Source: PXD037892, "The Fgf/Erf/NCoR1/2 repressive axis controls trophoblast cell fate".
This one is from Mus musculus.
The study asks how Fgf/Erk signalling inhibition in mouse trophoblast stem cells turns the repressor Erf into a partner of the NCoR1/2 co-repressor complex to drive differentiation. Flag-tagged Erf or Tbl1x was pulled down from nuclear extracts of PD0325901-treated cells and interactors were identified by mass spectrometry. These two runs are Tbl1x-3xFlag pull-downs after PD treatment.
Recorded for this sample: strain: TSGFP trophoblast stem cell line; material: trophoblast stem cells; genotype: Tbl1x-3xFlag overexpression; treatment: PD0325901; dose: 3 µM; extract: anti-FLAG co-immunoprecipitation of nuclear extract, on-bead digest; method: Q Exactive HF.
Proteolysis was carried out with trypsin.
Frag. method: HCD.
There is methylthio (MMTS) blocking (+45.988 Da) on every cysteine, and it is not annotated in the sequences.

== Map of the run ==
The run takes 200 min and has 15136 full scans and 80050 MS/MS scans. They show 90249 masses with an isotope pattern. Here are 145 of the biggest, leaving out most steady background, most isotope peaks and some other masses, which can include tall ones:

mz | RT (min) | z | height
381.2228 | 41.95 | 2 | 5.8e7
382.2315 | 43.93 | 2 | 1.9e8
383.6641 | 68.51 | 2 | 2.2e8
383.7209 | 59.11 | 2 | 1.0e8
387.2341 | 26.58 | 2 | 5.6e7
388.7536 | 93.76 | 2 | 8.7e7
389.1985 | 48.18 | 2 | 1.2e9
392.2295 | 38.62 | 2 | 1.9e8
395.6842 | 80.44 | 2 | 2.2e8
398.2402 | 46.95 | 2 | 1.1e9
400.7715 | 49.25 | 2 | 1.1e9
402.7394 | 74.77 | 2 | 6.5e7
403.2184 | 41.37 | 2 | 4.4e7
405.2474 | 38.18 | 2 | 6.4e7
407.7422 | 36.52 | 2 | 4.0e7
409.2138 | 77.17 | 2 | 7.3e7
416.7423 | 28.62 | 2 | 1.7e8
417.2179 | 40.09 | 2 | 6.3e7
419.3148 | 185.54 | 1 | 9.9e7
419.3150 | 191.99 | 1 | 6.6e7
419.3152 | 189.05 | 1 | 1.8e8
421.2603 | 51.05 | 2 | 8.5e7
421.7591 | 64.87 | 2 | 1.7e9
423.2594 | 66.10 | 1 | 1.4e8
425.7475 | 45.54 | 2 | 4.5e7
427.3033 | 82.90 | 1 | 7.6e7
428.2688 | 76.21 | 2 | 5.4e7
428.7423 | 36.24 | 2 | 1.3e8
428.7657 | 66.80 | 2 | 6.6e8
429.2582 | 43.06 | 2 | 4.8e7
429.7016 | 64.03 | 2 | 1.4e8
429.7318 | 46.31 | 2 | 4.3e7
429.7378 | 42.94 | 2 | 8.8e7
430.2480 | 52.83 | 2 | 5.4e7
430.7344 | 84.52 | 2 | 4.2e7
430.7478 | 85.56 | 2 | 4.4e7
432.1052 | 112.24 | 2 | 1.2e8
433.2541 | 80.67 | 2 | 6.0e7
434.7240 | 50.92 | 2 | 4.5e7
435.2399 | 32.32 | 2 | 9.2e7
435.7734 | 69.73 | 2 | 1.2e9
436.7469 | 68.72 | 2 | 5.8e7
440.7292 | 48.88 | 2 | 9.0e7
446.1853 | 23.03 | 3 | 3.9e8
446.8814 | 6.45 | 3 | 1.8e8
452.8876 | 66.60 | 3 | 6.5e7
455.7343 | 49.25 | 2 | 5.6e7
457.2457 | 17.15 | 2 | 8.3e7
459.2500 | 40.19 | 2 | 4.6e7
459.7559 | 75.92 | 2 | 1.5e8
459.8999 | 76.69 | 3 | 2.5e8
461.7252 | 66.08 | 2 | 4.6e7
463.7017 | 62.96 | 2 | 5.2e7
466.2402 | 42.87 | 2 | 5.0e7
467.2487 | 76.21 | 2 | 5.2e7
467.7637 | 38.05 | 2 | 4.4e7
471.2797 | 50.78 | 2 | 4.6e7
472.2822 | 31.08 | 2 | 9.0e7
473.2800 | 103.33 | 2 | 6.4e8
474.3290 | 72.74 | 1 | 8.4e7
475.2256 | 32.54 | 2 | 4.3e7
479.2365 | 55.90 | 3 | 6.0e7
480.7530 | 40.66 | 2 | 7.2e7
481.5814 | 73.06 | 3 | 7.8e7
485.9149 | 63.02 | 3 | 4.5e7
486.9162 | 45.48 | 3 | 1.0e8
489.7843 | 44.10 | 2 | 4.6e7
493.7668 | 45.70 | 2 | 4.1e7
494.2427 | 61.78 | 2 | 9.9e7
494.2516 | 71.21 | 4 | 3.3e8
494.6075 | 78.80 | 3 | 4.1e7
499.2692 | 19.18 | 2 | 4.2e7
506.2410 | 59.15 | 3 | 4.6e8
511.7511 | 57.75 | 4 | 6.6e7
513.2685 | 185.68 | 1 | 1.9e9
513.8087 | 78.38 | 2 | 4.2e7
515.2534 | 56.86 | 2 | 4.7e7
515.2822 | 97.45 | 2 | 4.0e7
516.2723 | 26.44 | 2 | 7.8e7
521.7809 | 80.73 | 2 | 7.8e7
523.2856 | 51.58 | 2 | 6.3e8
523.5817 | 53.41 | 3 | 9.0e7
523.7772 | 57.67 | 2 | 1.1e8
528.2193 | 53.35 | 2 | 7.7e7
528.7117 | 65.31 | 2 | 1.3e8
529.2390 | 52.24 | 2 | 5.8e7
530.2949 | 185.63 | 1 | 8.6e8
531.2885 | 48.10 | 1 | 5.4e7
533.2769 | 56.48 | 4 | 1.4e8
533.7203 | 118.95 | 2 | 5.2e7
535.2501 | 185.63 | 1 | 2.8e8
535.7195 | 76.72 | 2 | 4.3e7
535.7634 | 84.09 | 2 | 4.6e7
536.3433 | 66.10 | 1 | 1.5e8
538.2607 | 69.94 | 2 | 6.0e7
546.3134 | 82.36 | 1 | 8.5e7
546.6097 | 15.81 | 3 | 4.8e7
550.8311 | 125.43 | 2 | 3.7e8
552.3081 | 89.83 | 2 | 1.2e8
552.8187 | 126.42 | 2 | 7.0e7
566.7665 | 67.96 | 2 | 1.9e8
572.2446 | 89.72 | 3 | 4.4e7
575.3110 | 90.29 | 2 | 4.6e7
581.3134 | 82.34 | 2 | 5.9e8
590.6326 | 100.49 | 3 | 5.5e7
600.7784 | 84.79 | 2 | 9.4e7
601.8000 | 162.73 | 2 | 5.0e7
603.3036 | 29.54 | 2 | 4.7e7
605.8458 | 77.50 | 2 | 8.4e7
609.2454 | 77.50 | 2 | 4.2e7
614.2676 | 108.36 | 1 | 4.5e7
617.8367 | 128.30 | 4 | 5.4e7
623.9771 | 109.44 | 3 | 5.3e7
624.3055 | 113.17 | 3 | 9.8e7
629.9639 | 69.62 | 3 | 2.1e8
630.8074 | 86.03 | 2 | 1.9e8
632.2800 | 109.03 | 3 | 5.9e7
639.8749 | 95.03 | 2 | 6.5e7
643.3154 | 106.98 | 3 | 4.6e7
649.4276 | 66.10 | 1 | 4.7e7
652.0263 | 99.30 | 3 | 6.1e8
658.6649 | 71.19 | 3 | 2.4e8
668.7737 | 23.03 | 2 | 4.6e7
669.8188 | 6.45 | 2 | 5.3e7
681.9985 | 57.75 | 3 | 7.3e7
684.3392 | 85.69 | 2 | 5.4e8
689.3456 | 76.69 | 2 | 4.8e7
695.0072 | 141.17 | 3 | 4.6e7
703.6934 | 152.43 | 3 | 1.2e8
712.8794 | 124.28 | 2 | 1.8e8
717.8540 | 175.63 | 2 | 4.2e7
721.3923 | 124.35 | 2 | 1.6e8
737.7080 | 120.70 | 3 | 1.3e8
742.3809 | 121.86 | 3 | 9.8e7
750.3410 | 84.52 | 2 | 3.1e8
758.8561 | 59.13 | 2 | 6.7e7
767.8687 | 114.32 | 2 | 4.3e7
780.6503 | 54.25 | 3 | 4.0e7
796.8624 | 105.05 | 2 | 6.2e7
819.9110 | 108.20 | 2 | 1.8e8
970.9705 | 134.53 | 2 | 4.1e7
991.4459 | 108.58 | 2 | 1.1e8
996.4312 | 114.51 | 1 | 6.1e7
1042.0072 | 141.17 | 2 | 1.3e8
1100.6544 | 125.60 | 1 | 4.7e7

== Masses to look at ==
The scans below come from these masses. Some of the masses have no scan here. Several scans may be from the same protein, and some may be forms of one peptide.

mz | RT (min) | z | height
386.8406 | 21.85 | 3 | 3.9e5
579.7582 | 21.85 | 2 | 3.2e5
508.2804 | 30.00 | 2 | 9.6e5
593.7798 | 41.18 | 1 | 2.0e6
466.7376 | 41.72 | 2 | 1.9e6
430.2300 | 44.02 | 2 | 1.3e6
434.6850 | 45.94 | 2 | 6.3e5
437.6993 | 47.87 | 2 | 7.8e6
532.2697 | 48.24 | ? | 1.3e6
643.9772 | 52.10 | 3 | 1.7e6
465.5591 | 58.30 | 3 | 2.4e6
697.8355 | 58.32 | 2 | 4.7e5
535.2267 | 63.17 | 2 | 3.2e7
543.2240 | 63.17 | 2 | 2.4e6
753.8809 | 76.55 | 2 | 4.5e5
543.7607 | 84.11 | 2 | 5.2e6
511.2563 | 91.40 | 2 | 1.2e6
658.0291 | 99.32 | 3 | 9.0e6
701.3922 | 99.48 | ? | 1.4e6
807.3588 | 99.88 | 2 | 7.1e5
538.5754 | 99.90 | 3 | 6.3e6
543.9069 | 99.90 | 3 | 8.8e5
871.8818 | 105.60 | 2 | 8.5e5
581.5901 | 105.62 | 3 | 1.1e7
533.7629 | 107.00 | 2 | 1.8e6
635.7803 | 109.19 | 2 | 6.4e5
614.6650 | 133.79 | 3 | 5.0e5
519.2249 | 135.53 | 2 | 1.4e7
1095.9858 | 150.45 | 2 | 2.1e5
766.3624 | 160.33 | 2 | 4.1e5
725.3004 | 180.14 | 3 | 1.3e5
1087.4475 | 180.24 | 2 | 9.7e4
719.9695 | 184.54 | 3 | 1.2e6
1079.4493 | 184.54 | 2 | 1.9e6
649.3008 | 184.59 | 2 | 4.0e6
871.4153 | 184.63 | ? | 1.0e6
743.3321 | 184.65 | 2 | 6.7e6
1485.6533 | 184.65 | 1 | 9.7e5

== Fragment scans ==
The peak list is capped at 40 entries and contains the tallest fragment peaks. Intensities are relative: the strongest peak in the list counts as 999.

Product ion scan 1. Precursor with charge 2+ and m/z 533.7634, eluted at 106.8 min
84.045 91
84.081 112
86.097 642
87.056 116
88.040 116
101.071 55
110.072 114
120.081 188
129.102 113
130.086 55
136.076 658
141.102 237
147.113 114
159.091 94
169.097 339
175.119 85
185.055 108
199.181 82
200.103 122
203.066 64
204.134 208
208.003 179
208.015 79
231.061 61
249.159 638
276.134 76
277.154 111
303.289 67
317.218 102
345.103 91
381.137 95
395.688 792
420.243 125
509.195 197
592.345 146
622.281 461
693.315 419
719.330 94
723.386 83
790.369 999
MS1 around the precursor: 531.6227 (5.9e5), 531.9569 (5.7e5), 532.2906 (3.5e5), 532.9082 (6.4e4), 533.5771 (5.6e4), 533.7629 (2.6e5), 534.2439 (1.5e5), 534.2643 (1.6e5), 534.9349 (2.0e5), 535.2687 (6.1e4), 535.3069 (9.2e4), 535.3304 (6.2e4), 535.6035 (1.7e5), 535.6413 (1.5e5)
Peak assignments:
y1 +R 175.119
y3 +GC 381.137
y4 +Q 509.195
y5 +L 622.281
y6 +A 693.315
y7 +P 790.369
y7^2 395.688
b2 +YL 277.154
a2 249.159
internal PA-CO 141.102
internal PA 169.097
Imm-Q-NH3 84.045
Imm-L/I 86.097
Imm-Q 101.071
Imm-Y 136.076
Candidates:
  YLPALQGCR, probability 99%
Protein: Cyclin-dependent kinase 11B (Cdk11b, P24788)

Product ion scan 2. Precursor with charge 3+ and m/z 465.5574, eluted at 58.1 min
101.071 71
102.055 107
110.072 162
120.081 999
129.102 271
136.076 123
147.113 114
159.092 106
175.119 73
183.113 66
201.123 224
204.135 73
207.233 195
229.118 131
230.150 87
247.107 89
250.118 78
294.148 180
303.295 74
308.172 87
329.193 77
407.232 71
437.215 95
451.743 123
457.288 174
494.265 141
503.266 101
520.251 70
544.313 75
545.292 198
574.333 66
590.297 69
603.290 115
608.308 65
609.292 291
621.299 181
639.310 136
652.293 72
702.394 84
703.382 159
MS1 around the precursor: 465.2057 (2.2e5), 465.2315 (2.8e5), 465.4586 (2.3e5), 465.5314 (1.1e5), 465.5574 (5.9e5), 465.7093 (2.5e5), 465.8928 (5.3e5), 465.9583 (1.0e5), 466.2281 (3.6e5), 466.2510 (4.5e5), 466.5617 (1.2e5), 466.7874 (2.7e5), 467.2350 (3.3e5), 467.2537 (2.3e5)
Peak assignments:
y1 +K 147.113
y2 +M[Oxidation] 294.148
y3 +I 407.232
y4 +S 494.265
y5 +N[Deamidated] 609.292
b3 +GIH 308.172
b4 +E 437.215
b6 +TT 639.310
y1-H2O 129.102
y2-CH4SO 230.150
y5-CH4SO 545.292
b5-H2O 520.251
b6-H2O 621.299
internal SI-H2O 183.113
internal SI 201.123
Imm-E 102.055
Imm-H 110.072
Imm-F 120.081
Candidates:
  GIHETTFN[Deamidated]SIM[Oxidation]K, probability 90%
Protein: Actin, cytoplasmic 2 (Actg1, P63260) (or a close relative)

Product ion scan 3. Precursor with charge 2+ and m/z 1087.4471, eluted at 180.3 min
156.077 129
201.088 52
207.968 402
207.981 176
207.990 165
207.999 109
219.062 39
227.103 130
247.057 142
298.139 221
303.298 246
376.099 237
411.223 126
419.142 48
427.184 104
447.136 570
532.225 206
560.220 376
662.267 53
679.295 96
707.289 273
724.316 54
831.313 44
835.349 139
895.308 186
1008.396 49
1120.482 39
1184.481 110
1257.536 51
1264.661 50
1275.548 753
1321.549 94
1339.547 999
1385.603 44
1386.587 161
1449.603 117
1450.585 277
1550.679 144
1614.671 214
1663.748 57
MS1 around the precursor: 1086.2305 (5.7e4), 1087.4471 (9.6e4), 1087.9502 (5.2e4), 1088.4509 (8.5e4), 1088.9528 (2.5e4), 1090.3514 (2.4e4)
Peak assignments:
y1 +H 156.077
y8 895.308
y9 +L 1008.396
y12 +PSF 1339.547
y14 +FQ 1614.671
b2 +CP 247.057
b3 +E 376.099
b4 +A 447.136
b5 +L 560.220
b6 +F 707.289
b7 +Q 835.349
y8-CH4SO 831.313
y12-CH4SO 1275.548
y13-H2O 1449.603
y13-NH3 1450.585
y14-CH4SO 1550.679
a2 219.062
a4 419.142
a5 532.225
a6 679.295
internal EA 201.088
internal PE 227.103
internal PEA 298.139
internal PEAL 411.223
Candidates:
  CPEALFQPSFLGM[Oxidation]ESCGIH, probability 99%
Protein: Actin, cytoplasmic 2 (Actg1, P63260) (or a close relative)

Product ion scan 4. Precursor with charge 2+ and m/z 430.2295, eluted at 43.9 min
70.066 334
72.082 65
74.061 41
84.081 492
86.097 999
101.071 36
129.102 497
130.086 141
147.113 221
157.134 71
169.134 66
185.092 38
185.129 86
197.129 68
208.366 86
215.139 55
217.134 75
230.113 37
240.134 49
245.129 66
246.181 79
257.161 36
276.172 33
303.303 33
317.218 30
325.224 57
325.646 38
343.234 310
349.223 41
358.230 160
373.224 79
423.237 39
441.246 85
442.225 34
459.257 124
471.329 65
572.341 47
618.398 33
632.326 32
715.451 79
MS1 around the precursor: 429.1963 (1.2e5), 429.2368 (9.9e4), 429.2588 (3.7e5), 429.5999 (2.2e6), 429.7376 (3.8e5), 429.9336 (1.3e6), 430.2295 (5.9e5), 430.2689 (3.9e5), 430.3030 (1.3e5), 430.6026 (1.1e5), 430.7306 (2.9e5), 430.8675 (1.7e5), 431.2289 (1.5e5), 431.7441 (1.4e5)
Peak assignments:
y1 +K 147.113
y3 +GL 317.218
y6 +AED 632.326
y1-H2O 129.102
y1-NH3 130.086
Imm-K-NH3 84.081
Imm-L/I 86.097
Candidates:
  INAEDGLK, probability 90%
Protein: Cyclin-dependent kinase 11B (Cdk11b, P24788)
Likely interfering peptide: KQTTLPFKPVK (3+, m/z 429.60): y2 246.181, b2 257.161, y3 343.234, b4 459.257, y4 471.329, b5 572.341, y5 618.398, y6 715.451

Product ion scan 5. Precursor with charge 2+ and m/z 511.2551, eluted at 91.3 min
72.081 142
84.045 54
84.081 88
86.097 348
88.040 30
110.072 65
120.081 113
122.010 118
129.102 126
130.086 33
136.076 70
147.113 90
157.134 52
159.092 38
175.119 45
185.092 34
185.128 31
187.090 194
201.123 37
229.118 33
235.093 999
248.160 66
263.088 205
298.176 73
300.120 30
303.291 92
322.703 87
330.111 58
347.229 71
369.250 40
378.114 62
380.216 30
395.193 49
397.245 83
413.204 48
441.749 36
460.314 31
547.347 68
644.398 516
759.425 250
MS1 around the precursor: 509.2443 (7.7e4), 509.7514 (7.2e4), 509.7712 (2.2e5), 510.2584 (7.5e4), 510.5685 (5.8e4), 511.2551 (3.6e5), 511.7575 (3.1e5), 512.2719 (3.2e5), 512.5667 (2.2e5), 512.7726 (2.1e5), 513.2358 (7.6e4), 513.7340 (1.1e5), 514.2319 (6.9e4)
Peak assignments:
y1 +K 147.113
y2 +T 248.160
y3 +V 347.229
y4 +L 460.314
y5 +S 547.347
y6 +P 644.398
y6^2 322.703
y7 +D 759.425
y7^2 380.216
b2 +CL 263.088
b3 +D 378.114
y1-H2O 129.102
y1-NH3 130.086
a1 122.010
a2 235.093
internal PS 185.092
internal SL 201.123
internal LD 229.118
internal PSL 298.176
internal DPS 300.120
internal PSLV 397.245
internal LDPS 413.204
Imm-V 72.081
Imm-K-NH3 84.081
Imm-L/I 86.097
Imm-D 88.040
Candidates:
  CLDPSLVTK, probability 99%
Protein: Signal recognition particle subunit SRP68 (Srp68, Q8BMA6)

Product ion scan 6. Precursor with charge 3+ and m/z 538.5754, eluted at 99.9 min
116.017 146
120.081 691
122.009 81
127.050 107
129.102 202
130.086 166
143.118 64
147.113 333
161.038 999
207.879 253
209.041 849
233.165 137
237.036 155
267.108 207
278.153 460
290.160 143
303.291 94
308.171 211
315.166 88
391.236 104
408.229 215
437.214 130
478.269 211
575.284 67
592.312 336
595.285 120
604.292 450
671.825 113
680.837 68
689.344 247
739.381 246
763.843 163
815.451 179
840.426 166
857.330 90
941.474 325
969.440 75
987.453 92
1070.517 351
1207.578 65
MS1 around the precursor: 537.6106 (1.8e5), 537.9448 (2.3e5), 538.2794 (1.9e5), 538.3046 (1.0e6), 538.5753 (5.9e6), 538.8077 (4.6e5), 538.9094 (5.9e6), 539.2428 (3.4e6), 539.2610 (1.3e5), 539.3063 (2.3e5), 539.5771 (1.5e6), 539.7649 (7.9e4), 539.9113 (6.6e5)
Peak assignments:
y1 +K 147.113
y2 +M 278.153
y3 +I 391.236
y4 +S 478.269
y5 +N 592.312
y6 +F 739.381
y7 +T 840.426
y8 +T 941.474
y9 +E 1070.517
y10 +H 1207.578
y10^2 604.292
y12^2 +GI 689.344
y13^2 +C 763.843
b2 +SC 237.036
y1-H2O 129.102
y1-NH3 130.086
y5-NH3 575.284
y10-H2O^2 595.285
y12-NH3^2 680.837
b8-H2O 857.330
a2 209.041
internal HE 267.108
internal GIH 308.171
internal NSI 315.166
internal GIHE 437.214
Imm-F 120.081
Candidates:
  SCGIHETTFNSIMK, probability 99%
Protein: Actin, cytoplasmic 2 (Actg1, P63260) (or a close relative)

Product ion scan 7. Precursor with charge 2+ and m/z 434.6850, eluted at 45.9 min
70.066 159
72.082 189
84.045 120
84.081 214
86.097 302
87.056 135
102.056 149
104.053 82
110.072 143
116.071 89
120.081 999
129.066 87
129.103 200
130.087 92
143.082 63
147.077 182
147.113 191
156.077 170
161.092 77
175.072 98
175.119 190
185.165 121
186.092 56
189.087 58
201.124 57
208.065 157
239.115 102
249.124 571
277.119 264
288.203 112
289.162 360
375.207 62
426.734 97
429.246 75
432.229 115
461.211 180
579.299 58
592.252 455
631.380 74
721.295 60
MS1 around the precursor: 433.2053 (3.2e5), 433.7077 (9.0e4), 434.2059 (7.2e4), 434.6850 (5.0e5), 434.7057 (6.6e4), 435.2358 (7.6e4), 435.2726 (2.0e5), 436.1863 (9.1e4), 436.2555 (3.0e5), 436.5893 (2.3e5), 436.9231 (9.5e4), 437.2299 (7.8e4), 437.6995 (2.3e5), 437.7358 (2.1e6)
Peak assignments:
y1 +R 175.119
y2 +N 289.162
y4 +GD 461.211
y5 +M 592.252
y6 +E 721.295
b2 +FE 277.119
a2 249.124
Imm-E-H2O 84.045
Imm-N 87.056
Imm-E 102.056
Imm-M 104.053
Imm-F 120.081
Candidates:
  FEMGDNR, probability 99%
Protein: Cyclin-dependent kinase 11B (Cdk11b, P24788)

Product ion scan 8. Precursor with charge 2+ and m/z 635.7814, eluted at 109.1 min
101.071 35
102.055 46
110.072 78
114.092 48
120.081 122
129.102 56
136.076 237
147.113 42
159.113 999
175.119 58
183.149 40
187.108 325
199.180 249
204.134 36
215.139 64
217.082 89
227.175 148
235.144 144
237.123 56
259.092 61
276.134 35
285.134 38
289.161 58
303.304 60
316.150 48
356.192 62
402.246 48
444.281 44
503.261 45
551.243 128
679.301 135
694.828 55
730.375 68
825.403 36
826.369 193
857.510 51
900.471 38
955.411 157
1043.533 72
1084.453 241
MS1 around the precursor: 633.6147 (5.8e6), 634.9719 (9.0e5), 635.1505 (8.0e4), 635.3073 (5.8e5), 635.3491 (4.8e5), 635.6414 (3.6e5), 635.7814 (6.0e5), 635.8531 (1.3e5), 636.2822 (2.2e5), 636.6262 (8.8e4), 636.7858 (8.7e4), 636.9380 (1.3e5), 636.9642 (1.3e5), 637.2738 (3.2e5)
Peak assignments:
y1 +R 175.119
y2 +N 289.161
y3 +L 402.246
y4 +C 551.243
y5 +Q 679.301
y6 +F 826.369
y7 +E 955.411
y8 +E 1084.453
b2 +SV 187.108
b3 +E 316.150
a2 159.113
internal EE 259.092
internal FQ 276.134
Imm-Q 101.071
Imm-E 102.055
Imm-F 120.081
Candidates:
  SVEEFQCLNR, probability 99%
Protein: Cyclin-dependent kinase 11B (Cdk11b, P24788)

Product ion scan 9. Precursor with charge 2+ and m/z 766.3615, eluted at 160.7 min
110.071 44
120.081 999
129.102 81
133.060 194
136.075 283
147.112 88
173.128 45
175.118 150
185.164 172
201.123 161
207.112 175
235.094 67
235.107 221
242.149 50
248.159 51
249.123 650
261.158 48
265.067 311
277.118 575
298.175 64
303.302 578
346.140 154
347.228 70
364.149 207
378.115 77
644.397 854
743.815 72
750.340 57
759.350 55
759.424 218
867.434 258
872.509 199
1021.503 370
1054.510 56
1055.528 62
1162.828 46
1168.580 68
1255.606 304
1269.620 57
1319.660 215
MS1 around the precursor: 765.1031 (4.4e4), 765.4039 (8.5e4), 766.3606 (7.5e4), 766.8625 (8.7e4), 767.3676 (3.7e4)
Relative to scan 5, this peptide measures about 510.21 Da heavier. Recurring here: that scan's y1, y2, y3, y6 and y7.
Peak assignments:
y1 +K 147.112
y2 +T 248.159
y3 +V 347.228
y6 +PSL 644.397
y7 +D 759.424
y8 +L 872.509
y9 +C 1021.503
y10 +F 1168.580
y11 +S 1255.606
b2 +FE 277.118
b3 +S 364.149
y1-H2O 129.102
b3-H2O 346.140
a2 249.123
internal SL-CO 173.128
internal SL 201.123
internal SF-CO 207.112
internal SF 235.107
internal PSL 298.175
internal CLD 378.115
Imm-F 120.081
Candidates:
  FESFCLDPSLVTK, probability 99%
Protein: Signal recognition particle subunit SRP68 (Srp68, Q8BMA6)

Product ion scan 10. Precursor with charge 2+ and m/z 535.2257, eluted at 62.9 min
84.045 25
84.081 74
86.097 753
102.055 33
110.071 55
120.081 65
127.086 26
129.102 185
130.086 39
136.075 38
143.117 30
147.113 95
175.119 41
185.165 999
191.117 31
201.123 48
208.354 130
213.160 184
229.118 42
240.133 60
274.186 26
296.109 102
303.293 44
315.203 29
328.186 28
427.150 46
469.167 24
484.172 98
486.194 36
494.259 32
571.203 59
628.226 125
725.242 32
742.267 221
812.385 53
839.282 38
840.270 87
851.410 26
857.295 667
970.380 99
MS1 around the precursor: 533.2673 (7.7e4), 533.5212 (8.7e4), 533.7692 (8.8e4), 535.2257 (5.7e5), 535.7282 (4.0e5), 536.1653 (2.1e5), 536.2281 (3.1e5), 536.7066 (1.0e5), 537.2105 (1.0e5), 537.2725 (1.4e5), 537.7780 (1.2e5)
Peak assignments:
y1 +K 147.113
y2 +C 296.109
y3 +M 427.150
y4 +G 484.172
y5 +S 571.203
y6 +G 628.226
y7 +N 742.267
y8 +D 857.295
y9 +I 970.380
b2 +VI 213.160
b3 +D 328.186
y1-H2O 129.102
y1-NH3 130.086
y7-NH3 725.242
y8-H2O 839.282
y8-NH3 840.270
a2 185.165
internal ID-CO 201.123
internal ID 229.118
Imm-K-NH3 84.081
Imm-L/I 86.097
Candidates:
  VIDNGSGMCK, probability 99%
Protein: Actin, cytoplasmic 2 (Actg1, P63260)

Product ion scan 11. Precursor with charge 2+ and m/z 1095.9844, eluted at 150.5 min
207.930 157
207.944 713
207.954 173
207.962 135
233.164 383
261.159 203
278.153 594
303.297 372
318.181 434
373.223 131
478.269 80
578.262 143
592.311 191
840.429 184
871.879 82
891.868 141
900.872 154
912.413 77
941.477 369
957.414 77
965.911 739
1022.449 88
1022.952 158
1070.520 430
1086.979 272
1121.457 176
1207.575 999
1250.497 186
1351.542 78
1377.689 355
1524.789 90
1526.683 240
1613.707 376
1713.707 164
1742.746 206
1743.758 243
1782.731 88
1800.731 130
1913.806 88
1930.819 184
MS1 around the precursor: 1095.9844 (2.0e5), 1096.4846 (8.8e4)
Relative to scan 6, the neutral mass is about 577.25 Da heavier. Shared peaks include scan 6's y2, y4, y5, y7, y8, y9 and y10.
Peak assignments:
y2 +MK 278.153
y4 +SI 478.269
y5 +N 592.311
y7 +TF 840.429
y8 +T 941.477
y9 +E 1070.520
y10 +H 1207.575
y12 +GI 1377.689
y13 +C 1526.683
y14 +S 1613.707
y15 +E 1742.746
y15^2 871.879
y17 +GM 1930.819
y17^2 965.911
y18^2 +L 1022.449
b2 +FL 261.159
b3 +G 318.181
b5 +ME 578.262
b10 1121.457
b11 +E 1250.497
b12 +T 1351.542
b15 +TFN 1713.707
b16 +S 1800.731
b16^2 900.872
b17 +I 1913.806
b17^2 957.414
y3-H2O 373.223
b16-H2O 1782.731
b16-H2O^2 891.868
a2 233.164
precursor-H2O^2 1086.979
y18^2 13C 1022.952
y15 13C 1743.758
Candidates:
  FLGMESCGIHETTFNSIMK, probability 99%
Protein: Actin, cytoplasmic 2 (Actg1, P63260) (or a close relative)

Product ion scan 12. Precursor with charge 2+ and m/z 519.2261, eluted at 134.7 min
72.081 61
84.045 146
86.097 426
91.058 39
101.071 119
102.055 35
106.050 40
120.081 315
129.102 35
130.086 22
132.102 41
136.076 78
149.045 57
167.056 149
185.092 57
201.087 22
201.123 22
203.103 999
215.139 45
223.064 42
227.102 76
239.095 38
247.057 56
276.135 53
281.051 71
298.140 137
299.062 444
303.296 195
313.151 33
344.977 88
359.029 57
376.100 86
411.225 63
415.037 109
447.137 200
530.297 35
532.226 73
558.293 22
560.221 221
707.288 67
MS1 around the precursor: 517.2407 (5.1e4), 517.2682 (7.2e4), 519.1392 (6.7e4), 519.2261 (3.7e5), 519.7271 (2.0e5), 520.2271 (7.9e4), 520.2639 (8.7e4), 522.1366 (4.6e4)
Peak assignments:
y1 +S 106.050
y2 +P 203.103
b2 +CP 247.057
b3 +E 376.100
b4 +A 447.137
b5 +I 560.221
b6 +F 707.288
y2-H2O 185.092
y3-H2O 313.151
a5 532.226
internal EA 201.087
internal PE 227.102
internal FQ 276.135
internal PEA 298.140
internal PEAI 411.225
internal PEAIF 558.293
Imm-E-H2O 84.045
Imm-L/I 86.097
Imm-Q 101.071
Imm-E 102.055
Imm-F 120.081
Candidates:
  CPEAIFQPS, probability 50%
  CPEALFQPS, probability 50%
The I/L forms fit the peaks equally well.
Protein: Actin, cytoplasmic 2 (Actg1, P63260) (or a close relative)

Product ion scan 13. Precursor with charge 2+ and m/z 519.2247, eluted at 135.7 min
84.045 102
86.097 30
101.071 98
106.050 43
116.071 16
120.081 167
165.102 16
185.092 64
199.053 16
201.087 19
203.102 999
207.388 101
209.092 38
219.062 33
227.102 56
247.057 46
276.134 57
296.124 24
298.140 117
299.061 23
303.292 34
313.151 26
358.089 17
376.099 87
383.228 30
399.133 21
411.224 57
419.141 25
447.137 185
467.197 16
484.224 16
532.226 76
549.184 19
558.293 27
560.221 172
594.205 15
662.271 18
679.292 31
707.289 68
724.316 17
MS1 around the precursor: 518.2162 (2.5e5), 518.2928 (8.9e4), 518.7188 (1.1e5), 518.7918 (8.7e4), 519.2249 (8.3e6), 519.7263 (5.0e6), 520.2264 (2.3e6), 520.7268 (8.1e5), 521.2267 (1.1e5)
Peak assignments:
y1 +S 106.050
y2 +P 203.102
b2 +CP 247.057
b3 +E 376.099
b4 +A 447.137
b5 +I 560.221
b6 +F 707.289
y2-H2O 185.092
y3-H2O 313.151
b3-H2O 358.089
a2 219.062
a4 419.141
a5 532.226
a6 679.292
internal EA 201.087
internal PE-H2O 209.092
internal PE 227.102
internal FQ 276.134
internal PEA 298.140
internal PEAI 411.224
internal PEAIF 558.293
Imm-E-H2O 84.045
Imm-L/I 86.097
Imm-Q 101.071
Imm-F 120.081
Candidates:
  CPEAIFQPS, probability 50%
  CPEALFQPS, probability 50%
The I/L forms fit the peaks equally well.
Protein: Actin, cytoplasmic 2 (Actg1, P63260) (or a close relative)

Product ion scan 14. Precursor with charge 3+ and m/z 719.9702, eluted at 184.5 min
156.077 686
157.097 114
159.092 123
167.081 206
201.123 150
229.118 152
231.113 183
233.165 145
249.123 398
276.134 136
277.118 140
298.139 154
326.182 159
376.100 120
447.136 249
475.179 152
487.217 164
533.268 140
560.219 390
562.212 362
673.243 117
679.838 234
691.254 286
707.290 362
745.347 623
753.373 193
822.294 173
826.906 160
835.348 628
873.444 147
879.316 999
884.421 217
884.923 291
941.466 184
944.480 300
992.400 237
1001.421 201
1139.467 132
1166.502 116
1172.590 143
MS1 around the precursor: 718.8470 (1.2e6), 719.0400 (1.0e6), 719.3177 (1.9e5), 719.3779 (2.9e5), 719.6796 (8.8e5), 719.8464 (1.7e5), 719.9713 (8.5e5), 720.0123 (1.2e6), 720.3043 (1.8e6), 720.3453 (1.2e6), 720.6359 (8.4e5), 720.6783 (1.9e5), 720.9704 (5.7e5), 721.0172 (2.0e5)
Relative to scan 3, the neutral mass is about 15.99 Da lighter. Shared peaks include that scan's b3, b4, b5, b6, b7 and y1. Moved by the same mass: that scan's y8 to 879.316, y9 to 992.400.
Peak assignments:
y1 +H 156.077
y3 +GI 326.182
y4 +C 475.179
y5 +S 562.212
y6 +E 691.254
y7 +M 822.294
y8 +G 879.316
y9 +L 992.400
y10 +F 1139.467
b3 +CPE 376.100
b4 +A 447.136
b5 +L 560.219
b6 +F 707.290
b7 +Q 835.348
b10 +PSF 1166.502
y6-H2O 673.243
b9-H2O 1001.421
internal FQ 276.134
internal PEA 298.139
Candidates:
  CPEALFQPSFLGMESCGIH, probability 99%
Protein: Actin, cytoplasmic 2 (Actg1, P63260) (or a close relative)

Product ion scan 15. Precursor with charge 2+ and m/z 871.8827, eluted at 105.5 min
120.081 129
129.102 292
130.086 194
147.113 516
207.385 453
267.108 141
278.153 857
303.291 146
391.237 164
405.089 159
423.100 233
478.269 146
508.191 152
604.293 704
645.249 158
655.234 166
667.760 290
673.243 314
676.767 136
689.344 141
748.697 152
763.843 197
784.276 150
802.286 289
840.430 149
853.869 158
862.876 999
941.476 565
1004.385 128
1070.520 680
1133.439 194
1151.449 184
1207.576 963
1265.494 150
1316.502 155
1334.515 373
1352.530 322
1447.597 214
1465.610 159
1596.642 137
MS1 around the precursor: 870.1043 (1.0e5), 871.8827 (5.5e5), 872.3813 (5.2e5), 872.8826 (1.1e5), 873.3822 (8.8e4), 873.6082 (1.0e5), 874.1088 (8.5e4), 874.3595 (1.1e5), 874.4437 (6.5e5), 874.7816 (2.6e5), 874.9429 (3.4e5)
Compared with scan 6, the neutral mass is about 129.05 Da heavier. Shared peaks include scan 6's y4, y7, y8, y9, y10, y10^2, y12^2 and y13^2.
Peak assignments:
y1 +K 147.113
y2 +M 278.153
y3 +I 391.237
y4 +S 478.269
y7 +TFN 840.430
y8 +T 941.476
y9 +E 1070.520
y10 +H 1207.576
y10^2 604.293
y12^2 +GI 689.344
y13^2 +C 763.843
b4 423.100
b6 +IH 673.243
b7 +E 802.286
b9 +TT 1004.385
b10 +F 1151.449
b11 +N 1265.494
b12 +S 1352.530
b12^2 676.767
b13 +I 1465.610
b14 +M 1596.642
y1-H2O 129.102
y1-NH3 130.086
b4-H2O 405.089
b6-H2O 655.234
b7-H2O 784.276
b10-H2O 1133.439
b12-H2O 1334.515
b12-H2O^2 667.760
b13-H2O 1447.597
a6 645.249
precursor-H2O^2 862.876
internal HE 267.108
Imm-F 120.081
Candidates:
  ESCGIHETTFNSIMK, probability 99%
Protein: Actin, cytoplasmic 2 (Actg1, P63260) (or a close relative)

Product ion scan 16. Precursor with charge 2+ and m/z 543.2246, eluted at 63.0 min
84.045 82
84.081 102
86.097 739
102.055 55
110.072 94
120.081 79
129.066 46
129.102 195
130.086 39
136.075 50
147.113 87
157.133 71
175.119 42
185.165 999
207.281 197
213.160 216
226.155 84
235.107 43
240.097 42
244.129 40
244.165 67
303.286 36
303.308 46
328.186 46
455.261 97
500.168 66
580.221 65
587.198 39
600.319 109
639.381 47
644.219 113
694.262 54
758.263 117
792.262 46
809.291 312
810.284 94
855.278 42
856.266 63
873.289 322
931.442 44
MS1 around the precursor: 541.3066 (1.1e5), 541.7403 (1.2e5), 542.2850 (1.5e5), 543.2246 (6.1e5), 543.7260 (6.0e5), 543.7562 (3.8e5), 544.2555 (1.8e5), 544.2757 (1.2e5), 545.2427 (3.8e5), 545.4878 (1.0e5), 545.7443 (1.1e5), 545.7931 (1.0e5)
Relative to scan 10, this peptide measures about 16.00 Da heavier. Recurring here: that scan's b2, b3 and y1. Shifted by that mass: that scan's y4 to 500.168, y5 to 587.198, y6 to 644.219, y7 to 758.263, y8 to 873.289.
Peak assignments:
y1 +K 147.113
y4 +GM[Oxidation]C 500.168
y5 +S 587.198
y6 +G 644.219
y7 +N 758.263
y8 +D 873.289
b2 +VI 213.160
b3 +D 328.186
y1-H2O 129.102
y1-NH3 130.086
y6-CH4SO 580.221
y7-CH4SO 694.262
y8-CH4SO 809.291
y8-H2O 855.278
y8-NH3 856.266
a2 185.165
Imm-K-NH3 84.081
Imm-L/I 86.097
Candidates:
  VIDNGSGM[Oxidation]CK, probability 99%
Protein: Actin, cytoplasmic 2 (Actg1, P63260)

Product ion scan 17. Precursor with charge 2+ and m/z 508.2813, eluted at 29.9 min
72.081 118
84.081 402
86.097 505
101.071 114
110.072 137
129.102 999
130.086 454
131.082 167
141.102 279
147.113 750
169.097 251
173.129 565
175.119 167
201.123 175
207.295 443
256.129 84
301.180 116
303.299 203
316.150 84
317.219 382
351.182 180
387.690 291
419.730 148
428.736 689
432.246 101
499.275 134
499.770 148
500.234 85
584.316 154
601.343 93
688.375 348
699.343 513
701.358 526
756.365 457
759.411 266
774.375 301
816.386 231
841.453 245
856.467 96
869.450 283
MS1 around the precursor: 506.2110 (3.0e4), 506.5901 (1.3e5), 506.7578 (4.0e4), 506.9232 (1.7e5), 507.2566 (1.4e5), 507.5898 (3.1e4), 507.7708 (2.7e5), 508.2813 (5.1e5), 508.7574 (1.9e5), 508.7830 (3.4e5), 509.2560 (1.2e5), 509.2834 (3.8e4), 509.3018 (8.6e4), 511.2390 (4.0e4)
Peak assignments:
y1 +K 147.113
y3 +GL 317.219
y4 +D 432.246
b5 584.316
b6 +D 699.343
b7 +G 756.365
b8 +L 869.450
y1-H2O 129.102
y1-NH3 130.086
a8 841.453
precursor-H2O^2 499.275
precursor-NH3^2 499.770
Imm-K-NH3 84.081
Imm-L/I 86.097
Candidates:
  RINAEDGLK, probability 98%
Protein: Cyclin-dependent kinase 11B (Cdk11b, P24788)

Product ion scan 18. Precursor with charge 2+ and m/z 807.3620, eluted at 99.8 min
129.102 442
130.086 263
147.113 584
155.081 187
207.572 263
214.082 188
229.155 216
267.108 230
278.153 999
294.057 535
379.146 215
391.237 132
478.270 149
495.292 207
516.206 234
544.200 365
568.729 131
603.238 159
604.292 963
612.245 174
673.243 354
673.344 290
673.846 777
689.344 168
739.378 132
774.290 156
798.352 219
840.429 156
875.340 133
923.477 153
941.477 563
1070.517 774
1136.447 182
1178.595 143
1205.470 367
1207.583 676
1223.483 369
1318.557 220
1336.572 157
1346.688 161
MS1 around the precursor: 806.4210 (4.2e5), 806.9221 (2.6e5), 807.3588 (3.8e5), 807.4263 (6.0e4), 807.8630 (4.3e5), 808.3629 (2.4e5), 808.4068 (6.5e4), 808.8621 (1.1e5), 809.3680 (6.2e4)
The same neutral mass as scan 6, in a different charge state and at about the same time. Recurring here: that scan's y4, y6, y7, y8, y9, y10, y10^2 and y12^2.
Peak assignments:
y1 +K 147.113
y2 +M 278.153
y3 +I 391.237
y4 +S 478.270
y6 +FN 739.378
y7 +T 840.429
y8 +T 941.477
y9 +E 1070.517
y10 +H 1207.583
y10^2 604.292
y12^2 +GI 689.344
b3 +SCG 294.057
b5 +IH 544.200
b6 +E 673.243
b7 +T 774.290
b8 +T 875.340
b10 +FN 1136.447
b10^2 568.729
b11 +S 1223.483
b11^2 612.245
b12 +I 1336.572
y1-H2O 129.102
y1-NH3 130.086
b11-H2O 1205.470
b11-H2O^2 603.238
b12-H2O 1318.557
a5 516.206
precursor-H2O^2 798.352
internal HE 267.108
Candidates:
  SCGIHETTFNSIMK, probability 99%
Protein: Actin, cytoplasmic 2 (Actg1, P63260) (or a close relative)

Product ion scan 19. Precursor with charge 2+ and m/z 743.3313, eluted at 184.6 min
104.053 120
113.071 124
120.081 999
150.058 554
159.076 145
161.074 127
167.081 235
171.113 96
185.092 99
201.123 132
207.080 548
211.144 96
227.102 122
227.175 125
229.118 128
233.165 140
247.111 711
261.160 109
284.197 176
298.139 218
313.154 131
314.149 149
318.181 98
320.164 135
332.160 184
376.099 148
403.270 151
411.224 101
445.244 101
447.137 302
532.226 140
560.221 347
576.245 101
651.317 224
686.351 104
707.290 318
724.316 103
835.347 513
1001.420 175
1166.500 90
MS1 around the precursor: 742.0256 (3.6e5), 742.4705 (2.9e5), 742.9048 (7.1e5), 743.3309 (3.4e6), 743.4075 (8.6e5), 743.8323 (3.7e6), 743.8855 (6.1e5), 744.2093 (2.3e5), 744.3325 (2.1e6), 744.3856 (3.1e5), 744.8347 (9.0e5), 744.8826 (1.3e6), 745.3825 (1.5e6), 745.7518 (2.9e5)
Relative to scan 14, the neutral mass is about 672.24 Da lighter. The peaks in common include that scan's b3, b4, b5, b6, b7 and b10. Shifted by that mass: that scan's y7 to 150.058 (y1 here), y8 to 207.080 (y2 here), y9 to 320.164 (y3 here).
Peak assignments:
y1 +M 150.058
y2 +G 207.080
y3 +L 320.164
y6 +PSF 651.317
b3 +CPE 376.099
b4 +A 447.137
b5 +L 560.221
b6 +F 707.290
b7 +Q 835.347
b10 +PSF 1166.500
b9-H2O 1001.420
a5 532.226
internal PS-H2O 167.081
internal LG 171.113
internal PS 185.092
internal PE 227.102
internal LF-CO 233.165
internal LF 261.160
internal PEA 298.139
internal PSF-H2O 314.149
internal FLG 318.181
internal PSF 332.160
internal PEAL 411.224
internal PSFL 445.244
internal PEALFQ 686.351
Imm-M 104.053
Imm-F 120.081
Candidates:
  CPEALFQPSFLGM, probability 99%
Protein: Actin, cytoplasmic 2 (Actg1, P63260) (or a close relative)

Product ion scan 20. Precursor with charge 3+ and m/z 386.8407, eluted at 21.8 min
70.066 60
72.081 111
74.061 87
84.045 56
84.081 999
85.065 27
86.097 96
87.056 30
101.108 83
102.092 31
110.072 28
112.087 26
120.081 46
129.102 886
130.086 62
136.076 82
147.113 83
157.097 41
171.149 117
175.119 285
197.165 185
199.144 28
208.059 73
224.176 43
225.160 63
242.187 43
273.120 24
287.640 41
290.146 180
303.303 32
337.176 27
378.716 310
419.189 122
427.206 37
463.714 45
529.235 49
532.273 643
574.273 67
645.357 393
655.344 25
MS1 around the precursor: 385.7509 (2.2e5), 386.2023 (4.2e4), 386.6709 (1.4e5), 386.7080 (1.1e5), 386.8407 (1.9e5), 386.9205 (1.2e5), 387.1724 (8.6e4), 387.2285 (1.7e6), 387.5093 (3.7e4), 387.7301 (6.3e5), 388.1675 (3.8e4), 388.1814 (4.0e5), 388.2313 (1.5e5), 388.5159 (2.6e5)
Peak assignments:
y1 +K 147.113
y1^2 74.061
y7^2 463.714
y8^2 +M 529.235
y1-H2O 129.102
y1-NH3 130.086
Imm-E-H2O 84.045
Imm-K-NH3 84.081
Imm-K 101.108
Imm-R-NH3 112.087
Imm-Y 136.076
Candidates:
  TMREEYSDK, probability 90%
Protein: Cyclin-dependent kinase 11B (Cdk11b, P24788)

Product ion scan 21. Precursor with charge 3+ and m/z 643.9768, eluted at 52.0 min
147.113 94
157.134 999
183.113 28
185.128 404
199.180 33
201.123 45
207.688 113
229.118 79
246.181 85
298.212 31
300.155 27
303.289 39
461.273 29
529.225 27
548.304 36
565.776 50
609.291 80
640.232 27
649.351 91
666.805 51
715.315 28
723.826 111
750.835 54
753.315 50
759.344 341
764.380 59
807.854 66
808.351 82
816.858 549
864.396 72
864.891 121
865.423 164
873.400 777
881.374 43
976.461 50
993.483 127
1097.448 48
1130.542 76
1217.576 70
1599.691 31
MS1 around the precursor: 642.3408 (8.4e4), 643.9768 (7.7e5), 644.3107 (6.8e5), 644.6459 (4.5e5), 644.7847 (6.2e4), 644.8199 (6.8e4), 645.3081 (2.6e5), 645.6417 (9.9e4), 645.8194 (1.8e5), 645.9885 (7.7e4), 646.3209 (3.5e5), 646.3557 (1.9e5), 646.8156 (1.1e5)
Peak assignments:
y1 +K 147.113
y2 +V 246.181
y4 +SQ 461.273
y5 +S 548.304
y6 +T 649.351
y7 +D 764.380
y8 +T 865.423
y9 +Q 993.483
y10 +H 1130.542
y10^2 565.776
y11 +S 1217.576
y11^2 609.291
y12^2 +D 666.805
y13^2 +N 723.826
y14^2 +A 759.344
y15^2 +D 816.858
y16^2 +L 873.400
b2 +AI 185.128
b3 +L 298.212
y9-NH3 976.461
y13-NH3^2 715.315
y14-NH3^2 750.835
y15-H2O^2 807.854
y15-NH3^2 808.351
y16-H2O^2 864.396
y16-NH3^2 864.891
a2 157.134
internal LD-CO 201.123
internal LD 229.118
internal LDA 300.155
Candidates:
  AILDANDSHQTDTSSQVK, probability 99%
Protein: Signal recognition particle subunit SRP68 (Srp68, Q8BMA6)

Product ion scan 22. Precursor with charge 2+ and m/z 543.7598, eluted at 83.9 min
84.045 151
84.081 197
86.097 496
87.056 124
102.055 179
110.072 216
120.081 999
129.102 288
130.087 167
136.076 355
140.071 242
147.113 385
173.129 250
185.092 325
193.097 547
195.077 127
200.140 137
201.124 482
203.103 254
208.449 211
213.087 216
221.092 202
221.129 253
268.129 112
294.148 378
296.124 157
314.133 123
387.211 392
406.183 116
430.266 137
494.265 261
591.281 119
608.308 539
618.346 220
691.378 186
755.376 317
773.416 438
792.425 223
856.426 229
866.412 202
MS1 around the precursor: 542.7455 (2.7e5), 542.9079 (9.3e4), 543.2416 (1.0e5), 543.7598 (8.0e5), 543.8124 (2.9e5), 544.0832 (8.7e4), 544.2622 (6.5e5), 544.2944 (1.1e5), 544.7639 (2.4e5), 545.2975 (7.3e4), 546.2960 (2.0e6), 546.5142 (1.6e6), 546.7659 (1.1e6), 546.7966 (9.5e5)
Compared with scan 2, this peptide measures about 308.15 Da lighter. The peaks in common include that scan's y1, y2 and y4.
Peak assignments:
y1 +K 147.113
y2 +M[Oxidation] 294.148
y4 +SI 494.265
y5 +N 608.308
y6 +F 755.376
y7 +T 856.426
y1-H2O 129.102
y1-NH3 130.087
y4-CH4SO 430.266
y5-NH3 591.281
y6-CH4SO 691.378
y7-CH4SO 792.425
b2-H2O 213.087
b3-H2O 314.133
a1 102.055
a2 203.103
internal SI-CO 173.129
internal SI 201.124
Imm-E-H2O 84.045
Imm-K-NH3 84.081
Imm-L/I 86.097
Imm-N 87.056
Imm-F 120.081
Candidates:
  ETTFNSIM[Oxidation]K, probability 99%
Protein: Actin, cytoplasmic 2 (Actg1, P63260) (or a close relative)

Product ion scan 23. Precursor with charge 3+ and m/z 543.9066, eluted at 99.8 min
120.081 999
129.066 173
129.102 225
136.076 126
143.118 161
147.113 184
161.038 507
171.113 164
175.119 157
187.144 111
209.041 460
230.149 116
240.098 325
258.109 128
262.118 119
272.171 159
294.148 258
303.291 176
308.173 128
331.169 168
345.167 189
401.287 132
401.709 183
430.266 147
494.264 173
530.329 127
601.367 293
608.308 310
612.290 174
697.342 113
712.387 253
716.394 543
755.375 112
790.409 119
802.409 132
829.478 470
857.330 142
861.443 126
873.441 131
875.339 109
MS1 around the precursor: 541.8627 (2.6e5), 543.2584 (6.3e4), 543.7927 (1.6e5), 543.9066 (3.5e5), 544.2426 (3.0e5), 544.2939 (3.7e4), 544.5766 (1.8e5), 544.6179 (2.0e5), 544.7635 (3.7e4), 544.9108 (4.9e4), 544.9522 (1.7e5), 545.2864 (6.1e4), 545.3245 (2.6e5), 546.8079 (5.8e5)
Compared with scan 18, the neutral mass is about 15.99 Da heavier. Shared peaks include that scan's b8 and y1. Moved by the same mass, divided by the ion's charge: scan 18's y2 to 294.148, y4 to 494.264, y6 to 755.375, y10^2 to 612.290, y12^2 to 697.342.
Peak assignments:
y1 +K 147.113
y2 +M[Oxidation] 294.148
y4 +SI 494.264
y5 +N 608.308
y6 +F 755.375
y10^2 612.290
y12^2 +GI 697.342
b8 875.339
y1-H2O 129.102
y2-CH4SO 230.149
y4-CH4SO 430.266
b8-H2O 857.330
a2 209.041
internal GIH 308.173
Imm-F 120.081
Candidates:
  SCGIHETTFNSIM[Oxidation]K, probability 99%
Protein: Actin, cytoplasmic 2 (Actg1, P63260) (or a close relative)

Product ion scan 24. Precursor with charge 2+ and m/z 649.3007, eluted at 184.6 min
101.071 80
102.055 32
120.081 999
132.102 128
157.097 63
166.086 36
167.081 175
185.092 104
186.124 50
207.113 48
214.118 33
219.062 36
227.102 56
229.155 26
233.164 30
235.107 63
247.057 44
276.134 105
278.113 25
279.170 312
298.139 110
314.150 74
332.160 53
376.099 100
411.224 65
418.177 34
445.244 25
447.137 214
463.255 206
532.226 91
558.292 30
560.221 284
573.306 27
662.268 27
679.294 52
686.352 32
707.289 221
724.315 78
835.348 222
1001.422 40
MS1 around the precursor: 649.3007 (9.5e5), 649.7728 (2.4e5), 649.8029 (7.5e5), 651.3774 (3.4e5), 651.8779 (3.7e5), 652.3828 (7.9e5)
Peak assignments:
y1 +L 132.102
y2 +F 279.170
y4 +PS 463.255
b2 +CP 247.057
b3 +E 376.099
b4 +A 447.137
b5 +I 560.221
b6 +F 707.289
b7 +Q 835.348
y4-H2O 445.244
y5-H2O 573.306
b9-H2O 1001.422
a2 219.062
a5 532.226
a6 679.294
internal PS-CO 157.097
internal PS-H2O 167.081
internal PS 185.092
internal SF-CO 207.113
internal PE 227.102
internal SF 235.107
internal FQ 276.134
internal PEA 298.139
internal PSF-H2O 314.150
internal PSF 332.160
internal PEAI 411.224
internal PEAIF 558.292
internal PEAIFQ 686.352
Imm-Q 101.071
Imm-E 102.055
Imm-F 120.081
Candidates:
  CPEAIFQPSFL, probability 50%
  CPEALFQPSFL, probability 50%
The I/L forms fit the peaks equally well.
Protein: Actin, cytoplasmic 2 (Actg1, P63260) (or a close relative)

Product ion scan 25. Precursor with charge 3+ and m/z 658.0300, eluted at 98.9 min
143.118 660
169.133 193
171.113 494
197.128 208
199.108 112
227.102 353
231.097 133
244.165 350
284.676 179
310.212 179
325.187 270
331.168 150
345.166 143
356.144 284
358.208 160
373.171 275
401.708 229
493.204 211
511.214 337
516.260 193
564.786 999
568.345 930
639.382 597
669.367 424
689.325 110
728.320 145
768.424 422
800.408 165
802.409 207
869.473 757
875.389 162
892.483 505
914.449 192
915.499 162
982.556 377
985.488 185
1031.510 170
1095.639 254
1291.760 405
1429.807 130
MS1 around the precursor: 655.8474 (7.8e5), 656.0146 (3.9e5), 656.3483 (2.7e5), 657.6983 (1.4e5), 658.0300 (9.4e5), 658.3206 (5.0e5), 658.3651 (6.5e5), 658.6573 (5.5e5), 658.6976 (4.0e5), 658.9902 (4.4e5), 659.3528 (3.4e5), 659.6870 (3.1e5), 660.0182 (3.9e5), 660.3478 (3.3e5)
Peak assignments:
y2 +PK 244.165
y3 +N 358.208
y5 +PL 568.345
y5^2 284.676
y6 +A 639.382
y7 +E 768.424
y8 +T 869.473
y9 +L 982.556
y10 +L 1095.639
b2 +VA 171.113
y16-H2O^2 892.483
b6-H2O^2 331.168
a2 143.118
internal PT 199.108
internal TE 231.097
internal PLN 325.187
internal EEHP 493.204
Candidates:
  VALEEHPTLLTEAPLNPK, probability 99%
Protein: a variant or close relative of Actin, cytoplasmic 2 (Actg1, P63260)
Likely interfering peptide: SPTGPSNSFLANMGGTVAHK (3+, m/z 658.32): y7 669.367, b8 728.320, y8 800.408, b9 875.389, y9 914.449, y10 985.488

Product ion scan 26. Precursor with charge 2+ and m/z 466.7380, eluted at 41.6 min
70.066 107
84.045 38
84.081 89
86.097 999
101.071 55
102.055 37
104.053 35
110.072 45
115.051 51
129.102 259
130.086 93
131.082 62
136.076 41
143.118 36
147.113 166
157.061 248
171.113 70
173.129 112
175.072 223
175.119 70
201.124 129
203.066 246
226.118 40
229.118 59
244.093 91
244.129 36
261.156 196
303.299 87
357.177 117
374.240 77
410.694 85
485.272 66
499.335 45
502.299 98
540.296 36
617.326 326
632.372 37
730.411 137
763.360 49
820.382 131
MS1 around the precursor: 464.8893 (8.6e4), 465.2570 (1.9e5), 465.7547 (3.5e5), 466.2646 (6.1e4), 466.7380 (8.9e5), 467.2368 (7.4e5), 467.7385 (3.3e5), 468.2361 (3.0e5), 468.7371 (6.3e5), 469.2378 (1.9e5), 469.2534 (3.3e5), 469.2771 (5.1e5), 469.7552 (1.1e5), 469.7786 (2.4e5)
Peak assignments:
y1 +K 147.113
y2 +N 261.156
y3 +I 374.240
y4 +Q 502.299
y5 +D 617.326
y6 +I 730.411
b2 +SD 203.066
y1-H2O 129.102
y1-NH3 130.086
y2-NH3 244.129
y4-NH3 485.272
a2 175.072
internal DI-CO 201.124
internal DI 229.118
internal DQ 244.093
internal IDQ 357.177
Imm-Q-NH3 84.045
Imm-K-NH3 84.081
Imm-L/I 86.097
Imm-Q 101.071
Candidates:
  SDIDQINK, probability 99%
Protein: Cyclin-dependent kinase 11B (Cdk11b, P24788)

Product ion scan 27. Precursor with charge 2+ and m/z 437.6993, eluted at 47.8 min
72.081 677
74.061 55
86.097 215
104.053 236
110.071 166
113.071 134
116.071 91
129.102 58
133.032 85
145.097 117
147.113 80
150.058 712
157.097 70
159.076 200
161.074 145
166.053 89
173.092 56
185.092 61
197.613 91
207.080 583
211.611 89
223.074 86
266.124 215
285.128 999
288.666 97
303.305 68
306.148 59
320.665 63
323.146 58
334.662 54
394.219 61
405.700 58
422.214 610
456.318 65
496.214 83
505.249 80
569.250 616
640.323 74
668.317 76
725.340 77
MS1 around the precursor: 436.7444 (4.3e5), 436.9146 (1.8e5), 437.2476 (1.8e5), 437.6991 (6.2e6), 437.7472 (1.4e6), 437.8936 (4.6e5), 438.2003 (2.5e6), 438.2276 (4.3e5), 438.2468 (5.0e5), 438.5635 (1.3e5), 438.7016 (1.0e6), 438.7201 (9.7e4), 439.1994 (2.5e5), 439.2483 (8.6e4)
Peak assignments:
y1 +M 150.058
y2 +G 207.080
y3 +V 306.148
b2 +HQ 266.124
b3 +G 323.146
b4 +V 422.214
b4^2 211.611
b5 +M[Oxidation] 569.250
b5^2 285.128
b6 +V 668.317
b6^2 334.662
b7 +G 725.340
b5-CH4SO 505.249
a4 394.219
a6 640.323
precursor-CH4SO^2 405.700
internal GV-CO 129.102
internal GV 157.097
Imm-V 72.081
Imm-M 104.053
Imm-H 110.071
Candidates:
  HQGVM[Oxidation]VGM, probability 99%
Protein: Actin, cytoplasmic 2 (Actg1, P63260) (or a close relative)

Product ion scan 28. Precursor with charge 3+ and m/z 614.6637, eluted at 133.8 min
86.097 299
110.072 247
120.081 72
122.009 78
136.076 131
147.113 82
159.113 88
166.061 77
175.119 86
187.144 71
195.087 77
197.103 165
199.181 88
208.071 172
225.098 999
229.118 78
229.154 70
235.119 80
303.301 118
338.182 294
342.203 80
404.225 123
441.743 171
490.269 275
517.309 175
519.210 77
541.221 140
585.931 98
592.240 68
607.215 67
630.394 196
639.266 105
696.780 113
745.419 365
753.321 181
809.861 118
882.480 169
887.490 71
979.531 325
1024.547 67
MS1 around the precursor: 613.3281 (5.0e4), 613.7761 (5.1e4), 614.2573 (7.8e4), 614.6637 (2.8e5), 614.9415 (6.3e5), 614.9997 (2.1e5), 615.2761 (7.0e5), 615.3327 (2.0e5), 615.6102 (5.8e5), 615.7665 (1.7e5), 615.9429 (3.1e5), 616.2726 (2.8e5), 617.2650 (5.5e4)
Peak assignments:
y1 +K 147.113
y7 887.490
y8 +H 1024.547
a2 159.113
Imm-L/I 86.097
Imm-H 110.072
Imm-Y 136.076
Candidates:
  VSNLQYLHSYLTYIK, probability 60%
Protein: Signal recognition particle subunit SRP68 (Srp68, Q8BMA6), if the peptide is right

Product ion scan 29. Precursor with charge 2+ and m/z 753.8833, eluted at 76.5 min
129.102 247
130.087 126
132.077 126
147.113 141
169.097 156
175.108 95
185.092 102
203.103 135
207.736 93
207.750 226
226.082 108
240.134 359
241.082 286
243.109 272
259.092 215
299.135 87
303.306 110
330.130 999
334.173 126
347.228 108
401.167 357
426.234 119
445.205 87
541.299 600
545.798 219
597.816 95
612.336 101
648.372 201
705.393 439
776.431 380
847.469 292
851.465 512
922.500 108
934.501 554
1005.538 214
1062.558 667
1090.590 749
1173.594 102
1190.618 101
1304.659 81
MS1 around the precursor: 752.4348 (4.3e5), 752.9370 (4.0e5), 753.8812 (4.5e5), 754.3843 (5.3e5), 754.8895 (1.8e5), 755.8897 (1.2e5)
Peak assignments:
y1 +K 147.113
y3 +SL 347.228
y6 +PGF 648.372
y7 +G 705.393
y8 +A 776.431
y9 +A 847.469
y10 +S 934.501
y11 +A 1005.538
y12 +G 1062.558
y13 +Q 1190.618
y14 +N 1304.659
b2 +TT 203.103
b4 +NQ 445.205
y1-H2O 129.102
y1-NH3 130.087
y13-NH3 1173.594
b2-H2O 185.092
b3-H2O 299.135
a2 175.108
Candidates:
  TTNQGASAAGPGFSLK, probability 99%
Protein: Cyclin-dependent kinase 11B (Cdk11b, P24788)

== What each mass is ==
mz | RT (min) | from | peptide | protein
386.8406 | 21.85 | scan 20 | TMREEYSDK | Cdk11b
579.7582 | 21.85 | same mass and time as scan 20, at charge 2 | TMREEYSDK | Cdk11b
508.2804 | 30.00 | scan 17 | RINAEDGLK | Cdk11b
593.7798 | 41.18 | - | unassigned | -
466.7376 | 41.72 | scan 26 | SDIDQINK | Cdk11b
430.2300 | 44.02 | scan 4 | INAEDGLK | Cdk11b
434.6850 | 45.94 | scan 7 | FEMGDNR | Cdk11b
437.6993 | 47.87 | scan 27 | HQGVM[Oxidation]VGM | Actg1 (or a close relative)
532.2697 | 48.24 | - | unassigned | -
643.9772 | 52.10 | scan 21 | AILDANDSHQTDTSSQVK | Srp68
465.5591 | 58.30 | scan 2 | GIHETTFN[Deamidated]SIM[Oxidation]K | Actg1 (or a close relative)
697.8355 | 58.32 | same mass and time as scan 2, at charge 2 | GIHETTFN[Deamidated]SIM[Oxidation]K | Actg1 (or a close relative)
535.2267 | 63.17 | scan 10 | VIDNGSGMCK | Actg1
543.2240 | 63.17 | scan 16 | VIDNGSGM[Oxidation]CK | Actg1
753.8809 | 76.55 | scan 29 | TTNQGASAAGPGFSLK | Cdk11b
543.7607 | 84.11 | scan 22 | ETTFNSIM[Oxidation]K | Actg1 (or a close relative)
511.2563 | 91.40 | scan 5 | CLDPSLVTK | Srp68
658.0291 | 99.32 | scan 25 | VALEEHPTLLTEAPLNPK | a variant or close relative of Actg1
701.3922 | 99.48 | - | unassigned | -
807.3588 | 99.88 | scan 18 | SCGIHETTFNSIMK | Actg1 (or a close relative)
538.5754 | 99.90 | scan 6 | SCGIHETTFNSIMK | Actg1 (or a close relative)
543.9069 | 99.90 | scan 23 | SCGIHETTFNSIM[Oxidation]K | Actg1 (or a close relative)
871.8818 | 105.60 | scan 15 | ESCGIHETTFNSIMK | Actg1 (or a close relative)
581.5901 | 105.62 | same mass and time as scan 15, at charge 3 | ESCGIHETTFNSIMK | Actg1 (or a close relative)
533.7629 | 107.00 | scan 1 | YLPALQGCR | Cdk11b
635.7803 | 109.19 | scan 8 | SVEEFQCLNR | Cdk11b
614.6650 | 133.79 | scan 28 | VSNLQYLHSYLTYIK (uncertain) | Srp68, if the peptide is right
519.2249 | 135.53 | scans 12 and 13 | CPEAIFQPS (I or L uncertain) | Actg1 (or a close relative)
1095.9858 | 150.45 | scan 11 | FLGMESCGIHETTFNSIMK | Actg1 (or a close relative)
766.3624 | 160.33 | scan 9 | FESFCLDPSLVTK | Srp68
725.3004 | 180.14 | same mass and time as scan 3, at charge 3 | CPEALFQPSFLGM[Oxidation]ESCGIH | Actg1 (or a close relative)
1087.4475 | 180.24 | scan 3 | CPEALFQPSFLGM[Oxidation]ESCGIH | Actg1 (or a close relative)
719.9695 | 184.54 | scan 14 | CPEALFQPSFLGMESCGIH | Actg1 (or a close relative)
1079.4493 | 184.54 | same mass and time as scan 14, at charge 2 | CPEALFQPSFLGMESCGIH | Actg1 (or a close relative)
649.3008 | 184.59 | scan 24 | CPEAIFQPSFL (I or L uncertain) | Actg1 (or a close relative)
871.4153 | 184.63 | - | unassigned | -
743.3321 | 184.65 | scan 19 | CPEALFQPSFLGM | Actg1 (or a close relative)
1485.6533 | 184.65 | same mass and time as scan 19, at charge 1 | CPEALFQPSFLGM | Actg1 (or a close relative)

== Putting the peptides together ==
- Scans 1, 4, 7, 8, 17, 20, 26 and 29: 8 peptides of Cyclin-dependent kinase 11B (Cdk11b, P24788). These scans cover residues 217-225, 243-249, 414-432, 631-638, 700-708 and 768-783 of its 784 residues.
- Scans 2, 3, 6, 10, 11, 12, 13, 14, 15, 16, 18, 19, 22, 23, 24, 25 and 27: 12 peptides of Actin, cytoplasmic 2 (Actg1, P63260) or of its close relatives.
- Scans 5, 9 and 21: 3 peptides of Signal recognition particle subunit SRP68 (Srp68, Q8BMA6). These scans cover residues 530-547 and 556-568 of its 625 residues. Scan 28 may belong here too.